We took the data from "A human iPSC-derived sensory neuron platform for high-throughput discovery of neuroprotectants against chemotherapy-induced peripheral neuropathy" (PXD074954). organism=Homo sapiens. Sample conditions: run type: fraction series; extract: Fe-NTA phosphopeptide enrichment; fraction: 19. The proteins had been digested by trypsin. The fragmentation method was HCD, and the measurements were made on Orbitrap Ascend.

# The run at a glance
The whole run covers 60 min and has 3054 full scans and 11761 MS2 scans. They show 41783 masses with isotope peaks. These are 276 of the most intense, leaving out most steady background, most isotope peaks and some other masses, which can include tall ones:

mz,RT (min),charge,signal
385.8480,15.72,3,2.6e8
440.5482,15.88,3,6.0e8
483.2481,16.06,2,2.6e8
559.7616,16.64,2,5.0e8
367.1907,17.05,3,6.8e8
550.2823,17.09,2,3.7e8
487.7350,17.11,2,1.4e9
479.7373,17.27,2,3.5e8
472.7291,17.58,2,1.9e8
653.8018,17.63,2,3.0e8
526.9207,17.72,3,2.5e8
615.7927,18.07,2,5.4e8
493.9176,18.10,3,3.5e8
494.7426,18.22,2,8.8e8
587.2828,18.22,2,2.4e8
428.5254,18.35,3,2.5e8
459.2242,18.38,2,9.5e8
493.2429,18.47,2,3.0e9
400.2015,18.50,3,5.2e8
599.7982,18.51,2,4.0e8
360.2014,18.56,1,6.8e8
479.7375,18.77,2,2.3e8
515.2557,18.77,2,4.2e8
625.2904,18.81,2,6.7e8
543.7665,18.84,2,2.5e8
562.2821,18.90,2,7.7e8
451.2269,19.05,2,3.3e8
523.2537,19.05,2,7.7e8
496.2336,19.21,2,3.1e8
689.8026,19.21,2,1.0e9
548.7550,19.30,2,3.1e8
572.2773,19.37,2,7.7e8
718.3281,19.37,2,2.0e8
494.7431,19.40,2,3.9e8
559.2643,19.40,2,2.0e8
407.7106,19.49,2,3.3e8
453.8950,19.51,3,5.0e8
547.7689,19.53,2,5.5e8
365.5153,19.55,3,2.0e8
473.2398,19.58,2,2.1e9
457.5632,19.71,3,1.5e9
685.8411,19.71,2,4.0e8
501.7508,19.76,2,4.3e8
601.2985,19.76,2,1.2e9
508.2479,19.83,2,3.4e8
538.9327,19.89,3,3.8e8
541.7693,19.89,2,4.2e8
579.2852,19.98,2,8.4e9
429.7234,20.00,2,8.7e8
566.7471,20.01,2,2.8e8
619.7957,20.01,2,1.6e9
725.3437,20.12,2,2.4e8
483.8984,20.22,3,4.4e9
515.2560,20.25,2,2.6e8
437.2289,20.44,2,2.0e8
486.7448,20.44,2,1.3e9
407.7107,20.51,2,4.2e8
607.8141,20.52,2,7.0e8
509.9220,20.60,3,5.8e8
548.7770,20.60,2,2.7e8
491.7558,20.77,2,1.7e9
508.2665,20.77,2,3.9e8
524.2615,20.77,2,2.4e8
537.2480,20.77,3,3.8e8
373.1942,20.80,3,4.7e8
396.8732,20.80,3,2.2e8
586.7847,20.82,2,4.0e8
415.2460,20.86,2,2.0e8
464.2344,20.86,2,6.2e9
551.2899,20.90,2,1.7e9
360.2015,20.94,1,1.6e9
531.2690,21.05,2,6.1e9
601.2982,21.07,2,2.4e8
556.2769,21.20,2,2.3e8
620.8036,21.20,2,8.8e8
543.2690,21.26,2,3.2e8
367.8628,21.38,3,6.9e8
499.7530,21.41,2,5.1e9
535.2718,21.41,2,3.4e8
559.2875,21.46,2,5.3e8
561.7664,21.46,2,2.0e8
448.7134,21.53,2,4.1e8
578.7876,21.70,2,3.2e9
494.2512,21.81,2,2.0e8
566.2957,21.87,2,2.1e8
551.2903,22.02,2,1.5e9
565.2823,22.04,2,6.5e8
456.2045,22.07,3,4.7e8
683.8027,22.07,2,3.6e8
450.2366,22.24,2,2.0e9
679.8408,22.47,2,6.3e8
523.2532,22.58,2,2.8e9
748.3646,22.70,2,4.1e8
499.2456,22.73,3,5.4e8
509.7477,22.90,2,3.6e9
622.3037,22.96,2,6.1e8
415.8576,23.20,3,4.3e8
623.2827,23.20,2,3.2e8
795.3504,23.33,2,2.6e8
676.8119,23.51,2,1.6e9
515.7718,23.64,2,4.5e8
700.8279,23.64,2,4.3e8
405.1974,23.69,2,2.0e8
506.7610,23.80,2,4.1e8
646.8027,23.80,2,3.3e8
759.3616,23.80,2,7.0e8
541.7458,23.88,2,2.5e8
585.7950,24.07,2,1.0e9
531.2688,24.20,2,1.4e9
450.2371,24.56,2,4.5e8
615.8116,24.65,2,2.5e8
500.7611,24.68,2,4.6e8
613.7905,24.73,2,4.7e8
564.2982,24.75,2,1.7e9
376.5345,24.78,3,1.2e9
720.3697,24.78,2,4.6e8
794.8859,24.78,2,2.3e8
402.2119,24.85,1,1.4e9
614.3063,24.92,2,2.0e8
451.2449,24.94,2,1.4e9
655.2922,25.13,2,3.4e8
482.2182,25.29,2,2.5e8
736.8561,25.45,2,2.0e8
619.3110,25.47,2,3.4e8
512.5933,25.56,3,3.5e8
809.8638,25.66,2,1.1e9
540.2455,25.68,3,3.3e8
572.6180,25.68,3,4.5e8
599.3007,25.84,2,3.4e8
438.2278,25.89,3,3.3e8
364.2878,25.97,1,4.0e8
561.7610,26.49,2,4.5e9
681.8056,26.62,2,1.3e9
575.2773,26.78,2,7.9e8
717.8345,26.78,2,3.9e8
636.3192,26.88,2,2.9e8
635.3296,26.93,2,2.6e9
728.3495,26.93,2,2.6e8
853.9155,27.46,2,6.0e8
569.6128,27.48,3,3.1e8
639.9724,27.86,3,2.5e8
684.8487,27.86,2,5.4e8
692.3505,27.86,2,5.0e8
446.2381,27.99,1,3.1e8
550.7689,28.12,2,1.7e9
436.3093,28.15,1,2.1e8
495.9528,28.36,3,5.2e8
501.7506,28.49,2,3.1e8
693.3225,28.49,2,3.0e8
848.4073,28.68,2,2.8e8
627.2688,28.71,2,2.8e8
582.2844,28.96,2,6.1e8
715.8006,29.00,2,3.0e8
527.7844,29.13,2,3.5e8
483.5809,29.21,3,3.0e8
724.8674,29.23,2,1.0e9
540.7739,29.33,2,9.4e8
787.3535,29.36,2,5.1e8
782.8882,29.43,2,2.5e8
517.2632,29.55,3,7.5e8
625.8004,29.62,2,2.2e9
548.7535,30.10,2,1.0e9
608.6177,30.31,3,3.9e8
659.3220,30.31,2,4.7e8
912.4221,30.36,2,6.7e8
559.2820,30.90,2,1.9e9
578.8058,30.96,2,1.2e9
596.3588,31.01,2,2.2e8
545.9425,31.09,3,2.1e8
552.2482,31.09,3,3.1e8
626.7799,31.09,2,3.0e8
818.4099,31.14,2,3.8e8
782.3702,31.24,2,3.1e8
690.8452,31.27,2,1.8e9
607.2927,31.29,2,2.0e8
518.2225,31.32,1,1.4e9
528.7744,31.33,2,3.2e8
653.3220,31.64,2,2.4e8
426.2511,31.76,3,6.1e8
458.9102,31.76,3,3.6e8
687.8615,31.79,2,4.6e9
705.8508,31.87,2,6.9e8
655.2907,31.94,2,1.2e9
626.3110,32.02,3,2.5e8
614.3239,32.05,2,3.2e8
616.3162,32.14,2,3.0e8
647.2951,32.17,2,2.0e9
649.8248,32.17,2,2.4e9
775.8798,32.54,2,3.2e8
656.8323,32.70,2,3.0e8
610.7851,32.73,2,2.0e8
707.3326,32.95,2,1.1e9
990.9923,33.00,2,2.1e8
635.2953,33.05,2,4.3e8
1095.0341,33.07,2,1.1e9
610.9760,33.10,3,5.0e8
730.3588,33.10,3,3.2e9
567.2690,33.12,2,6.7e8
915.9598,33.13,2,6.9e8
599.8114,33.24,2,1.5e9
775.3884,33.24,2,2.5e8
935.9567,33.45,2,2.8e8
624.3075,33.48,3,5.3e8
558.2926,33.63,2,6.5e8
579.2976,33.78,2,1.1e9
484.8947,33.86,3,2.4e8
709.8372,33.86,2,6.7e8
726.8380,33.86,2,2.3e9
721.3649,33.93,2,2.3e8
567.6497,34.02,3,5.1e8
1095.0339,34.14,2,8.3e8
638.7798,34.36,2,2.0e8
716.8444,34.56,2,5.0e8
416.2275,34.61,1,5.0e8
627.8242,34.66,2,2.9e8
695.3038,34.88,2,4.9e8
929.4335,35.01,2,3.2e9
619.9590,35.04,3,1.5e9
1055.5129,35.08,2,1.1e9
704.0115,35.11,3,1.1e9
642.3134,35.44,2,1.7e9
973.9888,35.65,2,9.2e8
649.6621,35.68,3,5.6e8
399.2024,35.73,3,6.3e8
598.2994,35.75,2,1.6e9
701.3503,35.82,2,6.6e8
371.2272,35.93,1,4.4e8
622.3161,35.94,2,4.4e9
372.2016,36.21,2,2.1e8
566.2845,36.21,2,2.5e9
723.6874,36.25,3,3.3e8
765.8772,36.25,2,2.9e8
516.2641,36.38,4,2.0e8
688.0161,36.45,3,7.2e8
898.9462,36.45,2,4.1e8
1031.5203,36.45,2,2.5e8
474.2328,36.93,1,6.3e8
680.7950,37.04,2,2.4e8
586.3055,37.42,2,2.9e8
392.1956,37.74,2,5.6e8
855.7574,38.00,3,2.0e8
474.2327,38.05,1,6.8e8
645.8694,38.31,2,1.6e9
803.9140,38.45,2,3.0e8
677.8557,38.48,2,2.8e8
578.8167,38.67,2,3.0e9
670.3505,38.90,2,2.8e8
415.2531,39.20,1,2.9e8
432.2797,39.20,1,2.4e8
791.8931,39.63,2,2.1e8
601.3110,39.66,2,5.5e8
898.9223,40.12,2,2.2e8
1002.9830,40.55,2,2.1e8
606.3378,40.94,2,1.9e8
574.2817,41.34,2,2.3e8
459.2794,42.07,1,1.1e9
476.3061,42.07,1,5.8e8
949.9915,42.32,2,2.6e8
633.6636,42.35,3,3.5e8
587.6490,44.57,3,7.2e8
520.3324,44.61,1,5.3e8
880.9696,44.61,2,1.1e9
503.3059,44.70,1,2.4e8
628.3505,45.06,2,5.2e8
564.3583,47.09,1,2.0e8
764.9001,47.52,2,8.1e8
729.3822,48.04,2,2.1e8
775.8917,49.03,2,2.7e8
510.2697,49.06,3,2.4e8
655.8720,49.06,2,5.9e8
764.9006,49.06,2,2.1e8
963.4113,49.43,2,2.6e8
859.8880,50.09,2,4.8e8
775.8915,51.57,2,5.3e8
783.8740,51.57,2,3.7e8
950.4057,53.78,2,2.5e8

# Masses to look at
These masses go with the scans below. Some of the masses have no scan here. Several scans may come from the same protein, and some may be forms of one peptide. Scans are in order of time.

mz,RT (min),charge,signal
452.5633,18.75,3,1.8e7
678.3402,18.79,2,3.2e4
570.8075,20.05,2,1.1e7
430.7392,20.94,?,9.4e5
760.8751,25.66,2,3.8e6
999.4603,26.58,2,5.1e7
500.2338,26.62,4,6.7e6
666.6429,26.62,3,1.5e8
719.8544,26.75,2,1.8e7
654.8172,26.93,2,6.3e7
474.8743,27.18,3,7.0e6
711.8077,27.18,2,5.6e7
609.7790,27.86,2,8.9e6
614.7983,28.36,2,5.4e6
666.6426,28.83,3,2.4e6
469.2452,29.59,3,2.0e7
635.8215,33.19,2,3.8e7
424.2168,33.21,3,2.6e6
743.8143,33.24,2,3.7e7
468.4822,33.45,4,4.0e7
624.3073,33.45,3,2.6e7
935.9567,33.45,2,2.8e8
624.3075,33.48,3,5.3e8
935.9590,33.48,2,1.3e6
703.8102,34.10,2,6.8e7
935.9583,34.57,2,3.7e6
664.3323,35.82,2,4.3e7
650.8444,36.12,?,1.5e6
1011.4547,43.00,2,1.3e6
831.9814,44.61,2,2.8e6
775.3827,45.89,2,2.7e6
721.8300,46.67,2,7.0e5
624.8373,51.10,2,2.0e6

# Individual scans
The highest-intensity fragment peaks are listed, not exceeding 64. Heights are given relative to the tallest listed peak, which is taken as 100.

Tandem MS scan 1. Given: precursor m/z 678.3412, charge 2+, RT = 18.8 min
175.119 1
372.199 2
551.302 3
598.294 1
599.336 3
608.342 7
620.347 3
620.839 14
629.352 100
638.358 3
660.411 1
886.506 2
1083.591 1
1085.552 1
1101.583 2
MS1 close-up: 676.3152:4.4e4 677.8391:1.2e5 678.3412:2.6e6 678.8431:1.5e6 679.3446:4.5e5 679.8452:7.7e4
Leading candidate: [TMTpro]-QARPEGAS[Phospho]R
ID confidence: high, 90%
Source protein: Immunoglobulin-like domain-containing receptor 2 (ILDR2, Q71H61)
Annotated peaks: 175.119 is y1, 372.199 is y4-H3PO4, 598.294 is y6-H3PO4, 629.352 is parent-H3PO4++, 660.411 is b3, 886.506 is b5, 1083.591 is b8-H3PO4

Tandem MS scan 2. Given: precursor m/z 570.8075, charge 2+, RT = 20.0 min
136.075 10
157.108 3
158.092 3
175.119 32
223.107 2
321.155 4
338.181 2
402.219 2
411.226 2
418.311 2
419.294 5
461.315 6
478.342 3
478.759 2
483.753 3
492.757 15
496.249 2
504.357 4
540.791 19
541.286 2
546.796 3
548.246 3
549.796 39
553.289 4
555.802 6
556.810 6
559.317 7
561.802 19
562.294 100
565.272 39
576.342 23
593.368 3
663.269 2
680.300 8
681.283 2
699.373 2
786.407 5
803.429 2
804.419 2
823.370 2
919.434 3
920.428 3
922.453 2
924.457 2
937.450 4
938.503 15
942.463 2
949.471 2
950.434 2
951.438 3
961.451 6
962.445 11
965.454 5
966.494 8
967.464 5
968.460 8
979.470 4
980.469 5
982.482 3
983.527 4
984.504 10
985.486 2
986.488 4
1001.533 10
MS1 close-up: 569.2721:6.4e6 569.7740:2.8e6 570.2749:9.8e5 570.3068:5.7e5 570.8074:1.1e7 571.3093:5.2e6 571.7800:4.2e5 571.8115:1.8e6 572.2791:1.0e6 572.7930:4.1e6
Leading candidate: unassigned

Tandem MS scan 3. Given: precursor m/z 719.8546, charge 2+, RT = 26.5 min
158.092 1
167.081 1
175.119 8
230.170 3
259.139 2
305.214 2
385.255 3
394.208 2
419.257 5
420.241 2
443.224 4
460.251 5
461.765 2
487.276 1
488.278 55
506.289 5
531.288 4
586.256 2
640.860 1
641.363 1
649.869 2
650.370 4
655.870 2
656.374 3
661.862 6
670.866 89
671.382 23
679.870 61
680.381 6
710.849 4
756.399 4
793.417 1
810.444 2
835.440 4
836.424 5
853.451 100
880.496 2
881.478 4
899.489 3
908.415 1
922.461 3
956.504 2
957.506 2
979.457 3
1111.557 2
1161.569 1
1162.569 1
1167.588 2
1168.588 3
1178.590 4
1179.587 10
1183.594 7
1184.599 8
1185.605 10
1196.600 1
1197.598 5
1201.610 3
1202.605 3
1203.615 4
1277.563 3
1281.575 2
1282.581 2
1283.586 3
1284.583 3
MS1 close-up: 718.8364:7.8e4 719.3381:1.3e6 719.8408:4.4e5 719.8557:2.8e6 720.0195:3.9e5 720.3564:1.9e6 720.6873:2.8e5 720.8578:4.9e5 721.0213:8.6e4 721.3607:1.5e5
Leading candidate: [TMTpro]-NS[Phospho]PPQAPSTR
ID confidence: very high, 99%
Source protein: Serine/threonine-protein kinase 11-interacting protein (STK11IP, Q8N1F8)
Annotated peaks: 158.092 is y1-NH3, 175.119 is y1, 259.139 is y2-NH3, 305.214 is whole tag, 394.208 is PPQA internal, 419.257 is b1, 443.224 is y4-NH3, 460.251 is y4, 488.278 is b2-H3PO4, 531.288 is y5, 586.256 is b2, 670.866 is parent-H3PO4++, 710.849 is parent-H2O++, 756.399 is y7, 810.444 is b5-H3PO4, 835.440 is y8-H2O, 836.424 is y8-NH3, 853.451 is y8, 881.478 is b6-H3PO4, 908.415 is b5, 979.457 is b6

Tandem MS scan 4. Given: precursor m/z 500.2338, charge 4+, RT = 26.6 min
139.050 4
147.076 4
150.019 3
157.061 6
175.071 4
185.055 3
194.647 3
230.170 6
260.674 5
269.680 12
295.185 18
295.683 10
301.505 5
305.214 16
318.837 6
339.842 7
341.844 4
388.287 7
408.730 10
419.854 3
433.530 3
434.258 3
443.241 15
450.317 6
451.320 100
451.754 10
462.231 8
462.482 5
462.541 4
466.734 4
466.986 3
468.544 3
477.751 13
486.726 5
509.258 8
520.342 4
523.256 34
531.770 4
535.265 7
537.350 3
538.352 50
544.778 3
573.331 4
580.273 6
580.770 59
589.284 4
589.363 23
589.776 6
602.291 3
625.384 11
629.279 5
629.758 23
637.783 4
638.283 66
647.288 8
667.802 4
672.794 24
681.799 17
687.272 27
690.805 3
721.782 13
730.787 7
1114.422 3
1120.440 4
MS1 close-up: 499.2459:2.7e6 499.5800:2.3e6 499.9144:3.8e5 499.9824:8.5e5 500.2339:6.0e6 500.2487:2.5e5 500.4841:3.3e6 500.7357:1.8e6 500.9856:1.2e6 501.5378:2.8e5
Leading candidate: [TMTpro]-ERPES[Phospho]C[Carbamidomethyl]DDSSK[TMTpro]
ID confidence: very high, 99%
Source protein: Neuron navigator 1 (NAV1, Q8NEY1)
Annotated peaks: 147.076 is SS-CO internal, 157.061 is SS-H2O internal, 175.071 is SS internal, 260.674 is y2-H2O++, 269.680 is y2++, 295.683 is b2++, 305.214 is whole tag, 408.730 is b4++, 434.258 is b1, 443.241 is b5-H3PO4++, 451.320 is y1, 520.342 is y2-H2O, 523.256 is b6-H3PO4++, 538.352 is y2, 573.331 is b2-NH3, 580.770 is b7-H3PO4++, 625.384 is y3, 629.758 is b7++, 638.283 is b8-H3PO4++, 681.799 is b9-H3PO4++, 687.272 is b8++, 721.782 is b9-H2O++, 730.787 is b9++

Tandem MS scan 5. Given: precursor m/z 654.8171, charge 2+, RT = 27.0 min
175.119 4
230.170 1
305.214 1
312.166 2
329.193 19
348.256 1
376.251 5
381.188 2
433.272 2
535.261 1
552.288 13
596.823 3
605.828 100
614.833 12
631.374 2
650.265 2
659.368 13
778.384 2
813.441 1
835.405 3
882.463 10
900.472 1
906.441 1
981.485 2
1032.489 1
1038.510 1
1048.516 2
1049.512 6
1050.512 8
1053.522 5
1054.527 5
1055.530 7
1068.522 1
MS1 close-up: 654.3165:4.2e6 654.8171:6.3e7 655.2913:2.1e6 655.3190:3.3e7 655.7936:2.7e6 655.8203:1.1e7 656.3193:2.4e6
Leading candidate: [TMTpro]-AGPEPGS[Phospho]PGR
ID confidence: very high, 99%
Source protein: Vacuolar protein sorting-associated protein 37D (VPS37D, Q86XT2)
Annotated peaks: 175.119 is y1, 305.214 is whole tag, 312.166 is y3-NH3, 329.193 is y3, 348.256 is a1, 376.251 is b1, 433.272 is b2, 552.288 is y6-H3PO4, 605.828 is parent-H3PO4++, 631.374 is a4, 650.265 is y6, 659.368 is b4, 778.384 is y8-H3PO4, 813.441 is b6, 835.405 is y9-H3PO4, 882.463 is b7-H3PO4

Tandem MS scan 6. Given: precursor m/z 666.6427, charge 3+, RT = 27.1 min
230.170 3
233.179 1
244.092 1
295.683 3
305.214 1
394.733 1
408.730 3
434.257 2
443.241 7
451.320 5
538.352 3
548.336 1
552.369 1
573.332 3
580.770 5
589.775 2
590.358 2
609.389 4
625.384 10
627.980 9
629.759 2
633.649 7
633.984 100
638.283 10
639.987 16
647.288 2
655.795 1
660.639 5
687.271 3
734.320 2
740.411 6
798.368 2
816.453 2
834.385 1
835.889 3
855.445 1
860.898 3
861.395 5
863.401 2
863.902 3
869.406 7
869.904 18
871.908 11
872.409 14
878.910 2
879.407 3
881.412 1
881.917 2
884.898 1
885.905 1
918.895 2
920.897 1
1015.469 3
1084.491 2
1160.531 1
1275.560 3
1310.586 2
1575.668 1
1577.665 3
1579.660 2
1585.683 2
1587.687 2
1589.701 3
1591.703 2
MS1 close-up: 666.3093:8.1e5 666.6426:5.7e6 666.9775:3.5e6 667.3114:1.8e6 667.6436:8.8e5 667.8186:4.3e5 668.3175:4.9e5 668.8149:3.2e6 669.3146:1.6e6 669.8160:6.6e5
The same neutral mass as scan 4, in a different charge state and at about the same time. Shared peaks include scan 4's b1, b2++, b4++, b7++, b8++, y1, y2 and y3.
Leading candidate: [TMTpro]-ERPES[Phospho]C[Carbamidomethyl]DDSSK[TMTpro]
ID confidence: very high, 99%
Source protein: Neuron navigator 1 (NAV1, Q8NEY1)
Annotated peaks: 295.683 is b2++, 305.214 is whole tag, 408.730 is b4++, 434.257 is b1, 443.241 is b5-H3PO4++, 451.320 is y1, 538.352 is y2, 573.332 is b2-NH3, 580.770 is b7-H3PO4++, 590.358 is b2, 625.384 is y3, 629.759 is b7++, 633.984 is parent-H3PO4+++, 638.283 is b8-H3PO4++, 655.795 is y9-H3PO4++, 660.639 is parent-H2O+++, 687.271 is b8++, 740.411 is y4, 816.453 is b4, 855.445 is y5, 1015.469 is y6, 1084.491 is y7-H3PO4, 1160.531 is b7-H3PO4, 1275.560 is b8-H3PO4, 1310.586 is y9-H3PO4

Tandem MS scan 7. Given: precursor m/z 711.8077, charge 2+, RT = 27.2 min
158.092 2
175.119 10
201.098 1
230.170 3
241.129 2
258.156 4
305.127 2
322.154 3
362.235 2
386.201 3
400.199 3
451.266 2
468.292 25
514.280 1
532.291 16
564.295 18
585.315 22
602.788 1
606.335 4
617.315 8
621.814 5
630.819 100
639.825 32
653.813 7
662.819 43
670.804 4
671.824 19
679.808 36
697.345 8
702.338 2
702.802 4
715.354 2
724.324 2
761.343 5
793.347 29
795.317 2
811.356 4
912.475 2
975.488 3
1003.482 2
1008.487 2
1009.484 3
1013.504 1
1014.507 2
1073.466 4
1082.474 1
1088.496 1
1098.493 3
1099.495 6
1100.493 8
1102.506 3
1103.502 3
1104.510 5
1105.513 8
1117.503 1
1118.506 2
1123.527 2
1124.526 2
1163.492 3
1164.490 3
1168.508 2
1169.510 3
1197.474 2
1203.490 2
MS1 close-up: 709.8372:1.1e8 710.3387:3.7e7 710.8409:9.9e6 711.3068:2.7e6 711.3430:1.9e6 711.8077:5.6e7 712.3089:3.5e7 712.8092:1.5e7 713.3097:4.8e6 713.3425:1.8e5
Leading candidate: [TMTpro]-GSDC[Carbamidomethyl]S[Phospho]PIM[Oxidation]R
ID confidence: very high, 99%
Source protein: Syntabulin (SYBU, Q9NX95)
Annotated peaks: 158.092 is y1-NH3, 175.119 is y1, 258.156 is y2-CH4SO, 305.127 is y2-NH3, 322.154 is y2, 362.235 is b1, 468.292 is y4-CH4SO, 514.280 is y4-H2O, 532.291 is y4, 564.295 is b3, 662.819 is parent-H3PO4++, 679.808 is parent-CH4SO++, 702.802 is parent-H2O++, 724.324 is b4, 761.343 is y6-H3PO4, 793.347 is b5-H3PO4, 795.317 is y6-CH4SO, 1003.482 is b7-H3PO4

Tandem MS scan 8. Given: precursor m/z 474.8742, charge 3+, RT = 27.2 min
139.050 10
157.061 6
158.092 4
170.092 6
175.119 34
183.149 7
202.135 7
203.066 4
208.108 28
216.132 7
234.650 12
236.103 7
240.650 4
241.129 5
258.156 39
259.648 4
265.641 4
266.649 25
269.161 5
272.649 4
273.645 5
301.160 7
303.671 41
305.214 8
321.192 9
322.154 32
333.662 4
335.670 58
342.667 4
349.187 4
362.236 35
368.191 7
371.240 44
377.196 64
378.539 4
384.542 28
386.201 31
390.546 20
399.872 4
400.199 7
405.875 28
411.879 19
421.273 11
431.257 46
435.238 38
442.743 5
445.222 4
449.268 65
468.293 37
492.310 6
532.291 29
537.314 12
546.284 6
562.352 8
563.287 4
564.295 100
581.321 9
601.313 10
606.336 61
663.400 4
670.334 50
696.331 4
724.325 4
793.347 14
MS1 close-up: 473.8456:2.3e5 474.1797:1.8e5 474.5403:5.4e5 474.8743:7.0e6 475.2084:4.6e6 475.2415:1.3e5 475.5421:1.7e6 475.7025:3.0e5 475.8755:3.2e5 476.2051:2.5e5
The same neutral mass as scan 7, in a different charge state and at about the same time. Recurring here: that scan's b1, b3, b4, y1, y2 and y4.
Leading candidate: [TMTpro]-GSDC[Carbamidomethyl]S[Phospho]PIM[Oxidation]R
ID confidence: very high, 99%
Source protein: Syntabulin (SYBU, Q9NX95)
Annotated peaks: 158.092 is y1-NH3, 175.119 is y1, 234.650 is y4-CH4SO++, 258.156 is y2-CH4SO, 266.649 is y4++, 301.160 is y5-H3PO4++, 305.214 is whole tag, 322.154 is y2, 362.236 is b1, 371.240 is y3-CH4SO, 421.273 is a2, 431.257 is b2-H2O, 435.238 is y3, 449.268 is b2, 468.293 is y4-CH4SO, 532.291 is y4, 546.284 is b3-H2O, 564.295 is b3, 601.313 is y5-H3PO4, 696.331 is a4, 724.325 is b4, 793.347 is b5-H3PO4

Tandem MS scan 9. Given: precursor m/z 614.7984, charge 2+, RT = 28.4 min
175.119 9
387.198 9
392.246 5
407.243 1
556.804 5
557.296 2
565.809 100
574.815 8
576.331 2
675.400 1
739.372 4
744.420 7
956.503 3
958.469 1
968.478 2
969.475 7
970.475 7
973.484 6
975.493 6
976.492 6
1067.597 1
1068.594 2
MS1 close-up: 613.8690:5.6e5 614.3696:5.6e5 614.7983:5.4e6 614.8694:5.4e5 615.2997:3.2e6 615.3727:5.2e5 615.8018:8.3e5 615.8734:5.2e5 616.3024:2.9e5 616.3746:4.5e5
Leading candidate: [TMTpro]-SPSVS[Phospho]PDR
ID confidence: very high, 99%
Source protein: Protein bassoon (BSN, Q9UPA5)
Annotated peaks: 175.119 is y1, 387.198 is y3, 392.246 is b1, 565.809 is parent-H3PO4++, 576.331 is b3, 675.400 is b4, 739.372 is y7-H3PO4, 744.420 is b5-H3PO4, 956.503 is b7-H3PO4

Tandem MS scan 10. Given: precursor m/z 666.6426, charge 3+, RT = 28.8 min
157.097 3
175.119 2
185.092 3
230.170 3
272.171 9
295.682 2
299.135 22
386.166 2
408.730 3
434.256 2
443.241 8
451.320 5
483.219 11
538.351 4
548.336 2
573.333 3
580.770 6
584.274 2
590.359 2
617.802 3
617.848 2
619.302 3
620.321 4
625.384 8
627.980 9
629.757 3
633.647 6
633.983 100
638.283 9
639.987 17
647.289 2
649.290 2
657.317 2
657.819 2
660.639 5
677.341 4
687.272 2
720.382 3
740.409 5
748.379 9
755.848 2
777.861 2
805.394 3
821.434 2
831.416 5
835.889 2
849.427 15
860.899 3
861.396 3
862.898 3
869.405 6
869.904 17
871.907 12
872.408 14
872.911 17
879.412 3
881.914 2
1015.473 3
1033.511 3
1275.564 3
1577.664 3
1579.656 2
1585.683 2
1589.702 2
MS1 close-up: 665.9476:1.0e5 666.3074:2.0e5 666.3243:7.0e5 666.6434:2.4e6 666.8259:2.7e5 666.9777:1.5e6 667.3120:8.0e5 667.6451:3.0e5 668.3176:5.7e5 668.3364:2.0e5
Same neutral mass as scan 4, in a different charge state, but 2 min later. Shared peaks include scan 4's b1, b2++, b4++, b7++, b8++, y1, y2 and y3.
Leading candidate: [TMTpro]-ERPES[Phospho]C[Carbamidomethyl]DDSSK[TMTpro]
ID confidence: very high, 99%
Source protein: Neuron navigator 1 (NAV1, Q8NEY1)
Annotated peaks: 295.682 is b2++, 408.730 is b4++, 434.256 is b1, 443.241 is b5-H3PO4++, 451.320 is y1, 483.219 is b5-H2O++, 538.351 is y2, 573.333 is b2-NH3, 580.770 is b7-H3PO4++, 590.359 is b2, 625.384 is y3, 629.757 is b7++, 633.983 is parent-H3PO4+++, 638.283 is b8-H3PO4++, 660.639 is parent-H2O+++, 687.272 is b8++, 740.409 is y4, 1015.473 is y6, 1275.564 is b8-H3PO4

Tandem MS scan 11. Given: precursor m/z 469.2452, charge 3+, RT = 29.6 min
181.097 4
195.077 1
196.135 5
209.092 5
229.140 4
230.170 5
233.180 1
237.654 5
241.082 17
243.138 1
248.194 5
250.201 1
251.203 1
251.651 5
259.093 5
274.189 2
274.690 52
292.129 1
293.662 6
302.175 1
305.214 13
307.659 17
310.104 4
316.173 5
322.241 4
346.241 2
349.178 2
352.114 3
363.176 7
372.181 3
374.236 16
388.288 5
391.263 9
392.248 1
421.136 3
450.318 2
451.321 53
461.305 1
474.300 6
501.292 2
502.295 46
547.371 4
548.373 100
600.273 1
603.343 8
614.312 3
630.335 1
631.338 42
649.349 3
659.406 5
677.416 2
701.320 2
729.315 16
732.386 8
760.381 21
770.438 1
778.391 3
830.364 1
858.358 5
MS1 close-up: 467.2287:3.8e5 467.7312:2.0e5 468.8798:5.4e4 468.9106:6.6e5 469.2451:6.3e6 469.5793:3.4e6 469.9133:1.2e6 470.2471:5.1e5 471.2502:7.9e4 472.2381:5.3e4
Leading candidate: not identified

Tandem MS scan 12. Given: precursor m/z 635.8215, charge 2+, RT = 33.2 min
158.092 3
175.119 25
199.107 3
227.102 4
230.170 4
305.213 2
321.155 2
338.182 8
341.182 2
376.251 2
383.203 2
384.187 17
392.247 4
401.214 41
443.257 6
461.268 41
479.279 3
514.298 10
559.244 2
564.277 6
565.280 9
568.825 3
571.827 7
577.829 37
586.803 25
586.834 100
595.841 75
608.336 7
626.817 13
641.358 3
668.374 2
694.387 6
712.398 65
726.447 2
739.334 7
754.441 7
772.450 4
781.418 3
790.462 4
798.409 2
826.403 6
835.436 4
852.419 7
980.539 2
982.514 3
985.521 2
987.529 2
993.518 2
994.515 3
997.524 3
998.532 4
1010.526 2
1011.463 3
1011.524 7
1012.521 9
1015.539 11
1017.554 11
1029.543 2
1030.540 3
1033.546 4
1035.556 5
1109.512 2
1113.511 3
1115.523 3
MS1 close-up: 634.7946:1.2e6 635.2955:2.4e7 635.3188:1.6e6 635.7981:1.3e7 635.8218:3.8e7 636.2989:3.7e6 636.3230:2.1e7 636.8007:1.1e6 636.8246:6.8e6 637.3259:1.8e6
Leading candidate: [TMTpro]-SS[Phospho]PTLPER
ID confidence: very high, 99%
Source protein: Iroquois-class homeodomain protein IRX-1 (IRX1, P78414)
Annotated peaks: 158.092 is y1-NH3, 175.119 is y1, 199.107 is PT internal, 227.102 is PE internal, 305.213 is whole tag, 383.203 is y3-H2O, 384.187 is y3-NH3, 392.247 is b1, 401.214 is y3, 461.268 is b2-H3PO4, 514.298 is y4, 559.244 is b2, 586.834 is parent-H3PO4++, 626.817 is parent-H2O++, 694.387 is y6-H2O, 712.398 is y6, 739.334 is b4-H2O, 772.450 is b5-H3PO4, 781.418 is y7-H3PO4, 852.419 is b5-H2O

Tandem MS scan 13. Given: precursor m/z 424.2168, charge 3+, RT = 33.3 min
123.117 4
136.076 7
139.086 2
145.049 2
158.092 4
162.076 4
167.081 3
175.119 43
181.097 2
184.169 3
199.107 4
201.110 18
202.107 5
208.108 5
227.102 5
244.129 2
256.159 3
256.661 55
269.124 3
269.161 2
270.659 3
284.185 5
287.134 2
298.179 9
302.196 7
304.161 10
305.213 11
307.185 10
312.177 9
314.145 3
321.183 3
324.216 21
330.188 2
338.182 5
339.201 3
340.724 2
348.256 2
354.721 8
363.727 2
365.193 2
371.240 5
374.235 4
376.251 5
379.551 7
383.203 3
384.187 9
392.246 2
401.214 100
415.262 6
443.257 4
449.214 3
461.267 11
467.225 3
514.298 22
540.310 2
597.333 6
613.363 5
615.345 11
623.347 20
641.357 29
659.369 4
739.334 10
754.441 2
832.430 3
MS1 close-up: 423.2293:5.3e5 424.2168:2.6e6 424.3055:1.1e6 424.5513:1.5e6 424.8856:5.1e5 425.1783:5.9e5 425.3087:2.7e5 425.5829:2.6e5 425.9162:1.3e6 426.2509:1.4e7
Same neutral mass as scan 12, in a different charge state and at about the same time. Recurring here: that scan's b1, y1, y3 and y4.
Leading candidate: [TMTpro]-SS[Phospho]PTLPER
ID confidence: high, 95%
Source protein: Iroquois-class homeodomain protein IRX-1 (IRX1, P78414)
Annotated peaks: 158.092 is y1-NH3, 175.119 is y1, 181.097 is PT-H2O internal, 199.107 is PT internal, 201.110 is y3++, 227.102 is PE internal, 287.134 is y2-NH3, 304.161 is y2, 305.213 is whole tag, 383.203 is y3-H2O, 384.187 is y3-NH3, 392.246 is b1, 401.214 is y3, 461.267 is b2-H3PO4, 514.298 is y4, 597.333 is y5-H2O, 615.345 is y5, 659.369 is b4-H3PO4, 739.334 is b4-H2O

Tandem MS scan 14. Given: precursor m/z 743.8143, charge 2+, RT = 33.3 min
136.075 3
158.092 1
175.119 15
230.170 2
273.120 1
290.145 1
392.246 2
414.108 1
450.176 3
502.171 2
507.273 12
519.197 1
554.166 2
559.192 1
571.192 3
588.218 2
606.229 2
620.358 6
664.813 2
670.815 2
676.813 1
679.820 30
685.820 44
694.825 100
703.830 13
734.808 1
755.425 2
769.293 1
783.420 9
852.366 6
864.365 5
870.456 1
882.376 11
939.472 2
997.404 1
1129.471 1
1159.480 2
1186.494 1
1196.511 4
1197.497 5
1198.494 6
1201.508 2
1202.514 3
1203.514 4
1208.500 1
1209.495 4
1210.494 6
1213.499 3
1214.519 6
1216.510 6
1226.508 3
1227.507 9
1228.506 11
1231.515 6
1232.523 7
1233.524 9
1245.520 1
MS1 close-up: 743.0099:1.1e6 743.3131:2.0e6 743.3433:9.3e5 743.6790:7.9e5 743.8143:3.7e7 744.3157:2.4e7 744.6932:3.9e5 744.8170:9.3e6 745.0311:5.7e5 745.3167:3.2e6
Leading candidate: [TMTpro]-SDLYSS[Phospho]C[Carbamidomethyl]DR
ID confidence: high, 95%
Source protein: RNA binding motif protein, X-linked-like-1 (RBMXL1, Q96E39)
Annotated peaks: 136.075 is Imm-Y, 158.092 is y1-NH3, 175.119 is y1, 273.120 is y2-NH3, 290.145 is y2, 392.246 is b1, 450.176 is y3, 507.273 is b2, 519.197 is y4-H3PO4, 606.229 is y5-H3PO4, 620.358 is b3, 694.825 is parent-H3PO4++, 734.808 is parent-H2O++, 755.425 is a4, 769.293 is y6-H3PO4, 783.420 is b4, 870.456 is b5, 882.376 is y7-H3PO4, 939.472 is b6-H3PO4, 997.404 is y8-H3PO4, 1214.519 is b8-H3PO4

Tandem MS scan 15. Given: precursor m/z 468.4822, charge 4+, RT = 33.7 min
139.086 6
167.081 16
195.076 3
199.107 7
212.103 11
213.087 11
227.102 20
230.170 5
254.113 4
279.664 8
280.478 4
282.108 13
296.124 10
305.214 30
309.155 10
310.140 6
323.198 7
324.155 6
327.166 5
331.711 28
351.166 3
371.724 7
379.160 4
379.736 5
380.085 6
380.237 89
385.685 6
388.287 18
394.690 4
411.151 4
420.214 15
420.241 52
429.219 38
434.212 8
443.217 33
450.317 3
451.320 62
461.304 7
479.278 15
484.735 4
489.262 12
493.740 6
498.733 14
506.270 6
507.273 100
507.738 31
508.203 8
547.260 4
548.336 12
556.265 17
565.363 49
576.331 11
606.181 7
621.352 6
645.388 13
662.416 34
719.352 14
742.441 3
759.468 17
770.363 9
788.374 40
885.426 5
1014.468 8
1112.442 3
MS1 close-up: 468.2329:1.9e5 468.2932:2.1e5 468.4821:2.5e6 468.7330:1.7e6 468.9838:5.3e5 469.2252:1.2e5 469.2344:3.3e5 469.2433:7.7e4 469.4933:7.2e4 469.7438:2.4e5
Leading candidate: [TMTpro]-DSPDS[Phospho]PEPPNK[TMTpro]
ID confidence: very high, 99%
Source protein: Integrator complex subunit 13 (INTS13, Q9NVM9)
Annotated peaks: 199.107 is PE-CO internal, 212.103 is PN internal, 213.087 is PD internal, 227.102 is PE internal, 305.214 is whole tag, 309.155 is PPN internal, 323.198 is y3-NH3++, 324.155 is PEP internal, 331.711 is y3++, 371.724 is y4-NH3++, 380.085 is PDS[Phospho] internal, 380.237 is y4++, 420.241 is b1, 451.320 is y1, 479.278 is a2, 489.262 is b2-H2O, 507.273 is b2, 548.336 is y2-NH3, 565.363 is y2, 576.331 is a3, 606.181 is PDS[Phospho]PE internal, 645.388 is y3-NH3, 662.416 is y3, 719.352 is b4, 742.441 is y4-NH3, 759.468 is y4, 788.374 is b5-H3PO4, 885.426 is b6-H3PO4, 1014.468 is b7-H3PO4, 1112.442 is b7

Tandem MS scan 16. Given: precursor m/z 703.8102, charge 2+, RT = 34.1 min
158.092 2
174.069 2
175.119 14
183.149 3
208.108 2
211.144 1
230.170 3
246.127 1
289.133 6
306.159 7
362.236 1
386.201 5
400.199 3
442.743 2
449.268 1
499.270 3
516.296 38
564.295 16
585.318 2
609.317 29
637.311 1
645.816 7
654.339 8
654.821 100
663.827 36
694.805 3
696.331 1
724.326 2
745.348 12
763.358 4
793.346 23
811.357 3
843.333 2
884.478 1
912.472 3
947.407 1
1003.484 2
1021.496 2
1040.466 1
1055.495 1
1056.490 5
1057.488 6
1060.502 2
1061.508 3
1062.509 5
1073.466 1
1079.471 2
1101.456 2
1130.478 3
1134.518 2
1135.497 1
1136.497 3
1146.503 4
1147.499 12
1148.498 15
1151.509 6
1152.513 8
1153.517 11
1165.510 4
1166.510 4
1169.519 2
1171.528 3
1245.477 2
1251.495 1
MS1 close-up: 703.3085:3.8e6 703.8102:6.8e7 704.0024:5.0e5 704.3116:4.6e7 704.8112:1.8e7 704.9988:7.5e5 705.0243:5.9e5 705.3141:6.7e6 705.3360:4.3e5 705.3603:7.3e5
Against scan 8, the neutral mass is about 15.99 Da lighter. Shared peaks include that scan's b1, b2, b3, b4 and y1. Moved by the same mass: that scan's y2 to 306.159, y4 to 516.296.
Leading candidate: [TMTpro]-GSDC[Carbamidomethyl]S[Phospho]PIMR
ID confidence: very high, 99%
Source protein: Syntabulin (SYBU, Q9NX95)
Annotated peaks: 158.092 is y1-NH3, 175.119 is y1, 183.149 is PI-CO internal, 211.144 is PI internal, 289.133 is y2-NH3, 306.159 is y2, 362.236 is b1, 449.268 is b2, 499.270 is y4-NH3, 516.296 is y4, 564.295 is b3, 585.318 is y5-H3PO4, 654.821 is parent-H3PO4++, 694.805 is parent-H2O++, 696.331 is a4, 724.326 is b4, 745.348 is y6-H3PO4, 793.346 is b5-H3PO4, 947.407 is y8-H3PO4, 1003.484 is b7-H3PO4, 1073.466 is a7, 1101.456 is b7, 1134.518 is b8-H3PO4

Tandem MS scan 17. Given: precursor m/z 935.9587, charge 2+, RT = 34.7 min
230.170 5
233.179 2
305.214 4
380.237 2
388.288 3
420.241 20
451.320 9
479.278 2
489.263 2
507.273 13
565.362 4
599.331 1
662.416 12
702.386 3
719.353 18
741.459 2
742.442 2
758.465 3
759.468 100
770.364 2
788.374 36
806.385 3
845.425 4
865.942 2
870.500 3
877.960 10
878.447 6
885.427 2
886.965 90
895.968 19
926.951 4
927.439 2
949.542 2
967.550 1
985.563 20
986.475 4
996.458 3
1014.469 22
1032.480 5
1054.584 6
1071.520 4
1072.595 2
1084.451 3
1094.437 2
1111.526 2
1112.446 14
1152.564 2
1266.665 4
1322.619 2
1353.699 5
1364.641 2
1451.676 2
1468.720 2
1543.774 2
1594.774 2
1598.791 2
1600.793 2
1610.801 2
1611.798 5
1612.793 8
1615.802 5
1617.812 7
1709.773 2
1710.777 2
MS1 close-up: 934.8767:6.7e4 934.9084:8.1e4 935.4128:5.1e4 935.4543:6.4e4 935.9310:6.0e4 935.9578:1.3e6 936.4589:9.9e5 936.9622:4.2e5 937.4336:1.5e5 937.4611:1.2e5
Same neutral mass as scan 15, in a different charge state. Shared peaks include scan 15's b1, b2, b4, b7, y1, y2, y3 and y4.
Leading candidate: [TMTpro]-DSPDS[Phospho]PEPPNK[TMTpro]
ID confidence: very high, 99%
Source protein: Integrator complex subunit 13 (INTS13, Q9NVM9)
Annotated peaks: 305.214 is whole tag, 420.241 is b1, 451.320 is y1, 479.278 is a2, 489.263 is b2-H2O, 507.273 is b2, 565.362 is y2, 662.416 is y3, 719.353 is b4, 741.459 is y4-H2O, 742.442 is y4-NH3, 759.468 is y4, 788.374 is b5-H3PO4, 870.500 is y5-H2O, 885.427 is b6-H3PO4, 886.965 is parent-H3PO4++, 926.951 is parent-H2O++, 927.439 is parent-NH3++, 967.550 is y6-H2O, 985.563 is y6, 1014.469 is b7-H3PO4, 1054.584 is y7-H3PO4, 1084.451 is a7, 1094.437 is b7-H2O, 1111.526 is b8-H3PO4, 1112.446 is b7, 1152.564 is y7, 1266.665 is y9-H3PO4, 1322.619 is b10-H3PO4, 1353.699 is y10-H3PO4, 1364.641 is y9, 1451.676 is y10

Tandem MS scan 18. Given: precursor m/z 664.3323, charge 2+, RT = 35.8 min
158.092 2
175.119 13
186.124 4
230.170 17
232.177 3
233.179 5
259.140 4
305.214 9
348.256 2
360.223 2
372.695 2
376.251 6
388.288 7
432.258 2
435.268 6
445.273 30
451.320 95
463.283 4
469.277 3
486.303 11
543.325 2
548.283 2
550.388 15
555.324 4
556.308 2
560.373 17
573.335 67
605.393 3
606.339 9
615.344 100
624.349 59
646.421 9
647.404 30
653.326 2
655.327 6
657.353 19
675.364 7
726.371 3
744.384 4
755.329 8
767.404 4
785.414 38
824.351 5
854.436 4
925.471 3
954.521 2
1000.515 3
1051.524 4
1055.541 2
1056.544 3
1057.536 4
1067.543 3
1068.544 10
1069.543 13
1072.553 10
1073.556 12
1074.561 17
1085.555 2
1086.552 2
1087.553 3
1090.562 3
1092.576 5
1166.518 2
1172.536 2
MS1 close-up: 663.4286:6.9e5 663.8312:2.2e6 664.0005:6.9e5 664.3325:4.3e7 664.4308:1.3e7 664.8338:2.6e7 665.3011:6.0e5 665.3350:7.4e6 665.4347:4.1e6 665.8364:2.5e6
Leading candidate: [TMTpro]-AS[Phospho]PDSPLTR
ID confidence: very high, 99%
Source protein: Axin-2 (AXIN2, Q9Y2T1)
Annotated peaks: 158.092 is y1-NH3, 175.119 is y1, 259.140 is y2-NH3, 305.214 is whole tag, 348.256 is a1, 376.251 is b1, 445.273 is b2-H3PO4, 469.277 is y4-NH3, 486.303 is y4, 555.324 is y5-H2O, 556.308 is y5-NH3, 573.335 is y5, 615.344 is parent-H3PO4++, 655.327 is parent-H2O++, 657.353 is b4-H3PO4, 744.384 is b5-H3PO4, 755.329 is b4, 767.404 is y7-H2O, 785.414 is y7, 824.351 is b5-H2O, 854.436 is y8-H3PO4, 954.521 is b7-H3PO4

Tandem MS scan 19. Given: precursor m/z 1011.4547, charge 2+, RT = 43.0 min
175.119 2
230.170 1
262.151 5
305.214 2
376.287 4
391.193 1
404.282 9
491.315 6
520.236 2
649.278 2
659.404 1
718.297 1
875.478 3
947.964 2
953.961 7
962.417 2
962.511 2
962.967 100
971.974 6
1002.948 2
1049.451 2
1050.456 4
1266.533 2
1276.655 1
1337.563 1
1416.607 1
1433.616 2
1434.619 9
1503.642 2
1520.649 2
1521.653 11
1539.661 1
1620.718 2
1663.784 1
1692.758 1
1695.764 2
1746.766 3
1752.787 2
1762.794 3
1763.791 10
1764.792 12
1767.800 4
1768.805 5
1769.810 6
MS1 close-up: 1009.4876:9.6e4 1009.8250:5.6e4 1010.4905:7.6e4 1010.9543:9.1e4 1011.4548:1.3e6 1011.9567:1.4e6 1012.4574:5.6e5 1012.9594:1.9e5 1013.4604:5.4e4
Leading candidate: [TMTpro]-VSPASESPFS[Phospho]EEESR
ID confidence: very high, 98%
Source protein: Syntabulin (SYBU, Q9NX95)
Annotated peaks: 175.119 is y1, 262.151 is y2, 305.214 is whole tag, 376.287 is a1, 391.193 is y3, 404.282 is b1, 491.315 is b2, 520.236 is y4, 649.278 is y5, 659.404 is b4, 718.297 is y6-H3PO4, 875.478 is b6, 962.417 is y8-H3PO4, 962.511 is b7, 1002.948 is parent-NH3++, 1049.451 is y9-H3PO4, 1433.616 is y13-H3PO4, 1520.649 is y14-H3PO4

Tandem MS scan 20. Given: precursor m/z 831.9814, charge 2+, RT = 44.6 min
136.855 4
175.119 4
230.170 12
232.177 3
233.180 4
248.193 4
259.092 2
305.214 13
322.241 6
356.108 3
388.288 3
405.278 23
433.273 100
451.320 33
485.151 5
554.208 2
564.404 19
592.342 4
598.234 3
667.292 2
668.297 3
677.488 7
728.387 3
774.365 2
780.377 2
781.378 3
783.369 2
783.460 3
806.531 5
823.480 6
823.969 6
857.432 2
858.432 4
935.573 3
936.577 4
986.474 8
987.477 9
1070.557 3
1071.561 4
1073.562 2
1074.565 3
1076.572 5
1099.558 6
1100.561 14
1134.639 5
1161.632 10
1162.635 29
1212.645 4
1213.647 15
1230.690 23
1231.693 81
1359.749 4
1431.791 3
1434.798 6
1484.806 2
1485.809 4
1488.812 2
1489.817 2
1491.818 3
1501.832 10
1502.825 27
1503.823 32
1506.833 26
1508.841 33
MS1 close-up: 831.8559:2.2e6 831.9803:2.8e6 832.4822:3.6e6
Leading candidate: [TMTpro]-QPS[Dehydrated]EEEIIK[TMTpro]
ID confidence: moderate, 80%
Other contenders: [TMTpro]-QPSE[Dehydrated]EEIIK[TMTpro] (very low, 5%)
Source protein: Astrocytic phosphoprotein PEA-15 (PEA15, Q15121)
Annotated peaks (first sequence): 305.214 is whole tag, 405.278 is a1, 433.273 is b1, 451.320 is y1, 554.208 is PS[Dehydrated]EEE internal, 564.404 is y2, 667.292 is PS[Dehydrated]EEEI internal, 677.488 is y3, 728.387 is b4, 806.531 is y4, 857.432 is b5, 935.573 is y5, 986.474 is b6, 987.477 is b6 isotope, 1071.561 is a7, 1099.558 is b7, 1212.645 is b8, 1230.690 is y8

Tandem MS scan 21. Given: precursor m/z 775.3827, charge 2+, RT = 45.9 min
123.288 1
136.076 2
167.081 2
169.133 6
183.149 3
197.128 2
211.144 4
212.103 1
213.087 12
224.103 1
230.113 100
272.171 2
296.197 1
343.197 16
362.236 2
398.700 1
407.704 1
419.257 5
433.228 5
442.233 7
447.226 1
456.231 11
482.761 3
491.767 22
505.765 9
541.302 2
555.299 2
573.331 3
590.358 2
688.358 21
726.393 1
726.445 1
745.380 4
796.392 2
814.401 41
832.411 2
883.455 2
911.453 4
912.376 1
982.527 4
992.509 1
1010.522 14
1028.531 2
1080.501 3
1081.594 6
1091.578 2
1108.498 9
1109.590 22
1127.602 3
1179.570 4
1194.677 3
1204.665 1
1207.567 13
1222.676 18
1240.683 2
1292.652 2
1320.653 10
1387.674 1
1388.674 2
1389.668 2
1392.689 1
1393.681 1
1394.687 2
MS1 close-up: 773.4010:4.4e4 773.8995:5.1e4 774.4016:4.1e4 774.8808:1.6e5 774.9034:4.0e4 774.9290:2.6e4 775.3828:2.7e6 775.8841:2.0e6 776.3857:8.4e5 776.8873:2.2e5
Leading candidate: [TMTpro]-GGPGDGS[Phospho]PVVLPN
ID confidence: very high, 99%
Source protein: Protein dispatched homolog 2 (DISP2, A7MBM2)
Annotated peaks: 169.133 is PV-CO internal, 183.149 is LP-CO internal, 197.128 is PV internal, 211.144 is LP internal, 212.103 is y2-H2O, 213.087 is y2-NH3, 230.113 is y2, 296.197 is PVV internal, 343.197 is y3, 362.236 is b1, 419.257 is b2, 573.331 is b4, 688.358 is b5, 726.393 is parent-H3PO4++, 745.380 is b6, 814.401 is b7-H3PO4, 911.453 is b8-H3PO4, 912.376 is b7, 1010.522 is b9-H3PO4, 1080.501 is a9, 1108.498 is b9, 1109.590 is b10-H3PO4, 1179.570 is a10, 1207.567 is b10, 1222.676 is b11-H3PO4, 1292.652 is a11, 1320.653 is b11

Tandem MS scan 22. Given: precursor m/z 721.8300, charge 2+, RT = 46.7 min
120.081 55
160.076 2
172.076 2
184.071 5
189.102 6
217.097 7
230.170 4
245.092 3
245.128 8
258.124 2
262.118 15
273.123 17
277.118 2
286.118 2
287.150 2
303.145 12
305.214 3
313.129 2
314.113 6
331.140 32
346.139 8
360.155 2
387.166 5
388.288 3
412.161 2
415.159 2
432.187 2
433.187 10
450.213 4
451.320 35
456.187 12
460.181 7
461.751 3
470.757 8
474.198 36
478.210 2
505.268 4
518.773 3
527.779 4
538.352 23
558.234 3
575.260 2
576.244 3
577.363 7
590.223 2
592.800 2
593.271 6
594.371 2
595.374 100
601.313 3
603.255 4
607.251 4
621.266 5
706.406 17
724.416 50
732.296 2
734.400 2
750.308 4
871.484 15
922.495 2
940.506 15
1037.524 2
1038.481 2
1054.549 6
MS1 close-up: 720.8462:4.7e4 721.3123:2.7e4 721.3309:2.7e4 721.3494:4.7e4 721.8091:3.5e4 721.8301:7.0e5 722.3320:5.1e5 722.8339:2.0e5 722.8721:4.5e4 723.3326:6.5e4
Leading candidate: [Acetyl]-TFNS[Phospho]FEGSK[TMTpro]
ID confidence: very high, 99%
Source protein: E3 ubiquitin-protein ligase XIAP (XIAP, P98170)
Annotated peaks: 120.081 is Imm-F, 262.118 is FN internal, 273.123 is b2-H2O, 277.118 is FE internal, 305.214 is whole tag, 387.166 is b3-H2O, 451.320 is y1, 470.757 is y6-H3PO4++, 474.198 is b4-H3PO4, 527.779 is y7-H3PO4++, 538.352 is y2, 577.363 is y3-H2O, 595.374 is y3, 601.313 is y8-H3PO4++, 621.266 is b5-H3PO4, 706.406 is y4-H2O, 724.416 is y4, 750.308 is b6-H3PO4, 871.484 is y5, 940.506 is y6-H3PO4, 1038.481 is y6, 1054.549 is y7-H3PO4

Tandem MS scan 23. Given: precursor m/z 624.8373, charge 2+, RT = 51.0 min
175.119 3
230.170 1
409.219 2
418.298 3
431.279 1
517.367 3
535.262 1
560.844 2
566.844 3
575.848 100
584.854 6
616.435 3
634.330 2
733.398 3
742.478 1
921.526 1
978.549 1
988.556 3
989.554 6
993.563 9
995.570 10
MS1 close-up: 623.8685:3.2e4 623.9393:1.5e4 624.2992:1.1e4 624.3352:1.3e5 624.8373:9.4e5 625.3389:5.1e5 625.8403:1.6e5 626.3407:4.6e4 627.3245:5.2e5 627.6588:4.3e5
Leading candidate: [TMTpro]-LVVGS[Phospho]FSR
ID confidence: high, 95%
Source protein: 1-phosphatidylinositol 4,5-bisphosphate phosphodiesterase eta-2 (PLCH2, O75038)
Annotated peaks: 175.119 is y1, 409.219 is y3, 418.298 is b1, 517.367 is b2, 535.262 is y5-H3PO4, 575.848 is parent-H3PO4++, 616.435 is b3, 634.330 is y6-H3PO4, 733.398 is y7-H3PO4, 742.478 is b5-H3PO4

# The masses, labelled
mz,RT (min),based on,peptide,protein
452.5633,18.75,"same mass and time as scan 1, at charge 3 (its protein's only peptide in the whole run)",[TMTpro]-QARPEGAS[Phospho]R,ILDR2 (rests on one peptide)
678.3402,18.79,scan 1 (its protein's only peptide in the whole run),[TMTpro]-QARPEGAS[Phospho]R,ILDR2 (rests on one peptide)
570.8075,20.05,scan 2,unknown,-
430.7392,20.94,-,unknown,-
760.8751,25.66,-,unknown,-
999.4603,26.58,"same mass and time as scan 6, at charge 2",[TMTpro]-ERPES[Phospho]C[Carbamidomethyl]DDSSK[TMTpro],NAV1
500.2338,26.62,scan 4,[TMTpro]-ERPES[Phospho]C[Carbamidomethyl]DDSSK[TMTpro],NAV1
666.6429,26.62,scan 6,[TMTpro]-ERPES[Phospho]C[Carbamidomethyl]DDSSK[TMTpro],NAV1
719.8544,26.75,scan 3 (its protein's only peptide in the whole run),[TMTpro]-NS[Phospho]PPQAPSTR,STK11IP (rests on one peptide)
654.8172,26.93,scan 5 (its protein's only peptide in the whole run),[TMTpro]-AGPEPGS[Phospho]PGR,VPS37D (rests on one peptide)
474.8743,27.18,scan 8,[TMTpro]-GSDC[Carbamidomethyl]S[Phospho]PIM[Oxidation]R,SYBU
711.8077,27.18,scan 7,[TMTpro]-GSDC[Carbamidomethyl]S[Phospho]PIM[Oxidation]R,SYBU
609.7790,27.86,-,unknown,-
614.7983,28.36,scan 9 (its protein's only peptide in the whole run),[TMTpro]-SPSVS[Phospho]PDR,BSN (rests on one peptide)
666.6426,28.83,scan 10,[TMTpro]-ERPES[Phospho]C[Carbamidomethyl]DDSSK[TMTpro],NAV1
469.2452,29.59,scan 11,unknown,-
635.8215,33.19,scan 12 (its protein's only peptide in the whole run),[TMTpro]-SS[Phospho]PTLPER,IRX1 (rests on one peptide)
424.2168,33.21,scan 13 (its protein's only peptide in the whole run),[TMTpro]-SS[Phospho]PTLPER,IRX1 (rests on one peptide)
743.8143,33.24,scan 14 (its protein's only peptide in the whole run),[TMTpro]-SDLYSS[Phospho]C[Carbamidomethyl]DR,RBMXL1 (rests on one peptide)
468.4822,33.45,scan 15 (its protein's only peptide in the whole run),[TMTpro]-DSPDS[Phospho]PEPPNK[TMTpro],INTS13 (rests on one peptide)
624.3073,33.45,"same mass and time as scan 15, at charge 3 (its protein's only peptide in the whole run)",[TMTpro]-DSPDS[Phospho]PEPPNK[TMTpro],INTS13 (rests on one peptide)
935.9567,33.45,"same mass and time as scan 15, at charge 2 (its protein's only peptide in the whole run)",[TMTpro]-DSPDS[Phospho]PEPPNK[TMTpro],INTS13 (rests on one peptide)
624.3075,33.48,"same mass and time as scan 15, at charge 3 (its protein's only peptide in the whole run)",[TMTpro]-DSPDS[Phospho]PEPPNK[TMTpro],INTS13 (rests on one peptide)
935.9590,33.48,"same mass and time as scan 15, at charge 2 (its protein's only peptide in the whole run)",[TMTpro]-DSPDS[Phospho]PEPPNK[TMTpro],INTS13 (rests on one peptide)
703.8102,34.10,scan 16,[TMTpro]-GSDC[Carbamidomethyl]S[Phospho]PIMR,SYBU
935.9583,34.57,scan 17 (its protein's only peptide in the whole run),[TMTpro]-DSPDS[Phospho]PEPPNK[TMTpro],INTS13 (rests on one peptide)
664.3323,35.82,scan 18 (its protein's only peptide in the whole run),[TMTpro]-AS[Phospho]PDSPLTR,AXIN2 (rests on one peptide)
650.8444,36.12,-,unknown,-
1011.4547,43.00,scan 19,[TMTpro]-VSPASESPFS[Phospho]EEESR,SYBU
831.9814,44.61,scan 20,[TMTpro]-QPS[Dehydrated]EEEIIK[TMTpro] (site uncertain),PEA15
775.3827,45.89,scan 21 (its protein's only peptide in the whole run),[TMTpro]-GGPGDGS[Phospho]PVVLPN,DISP2 (rests on one peptide)
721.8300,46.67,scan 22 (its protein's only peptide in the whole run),[Acetyl]-TFNS[Phospho]FEGSK[TMTpro],XIAP (rests on one peptide)
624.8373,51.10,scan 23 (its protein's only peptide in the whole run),[TMTpro]-LVVGS[Phospho]FSR,PLCH2 (rests on one peptide)

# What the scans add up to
- Scans 7, 8, 16 and 19: 2 peptides of Syntabulin (SYBU, Q9NX95). These scans cover residues 41-55 and 237-245 of its 663 residues.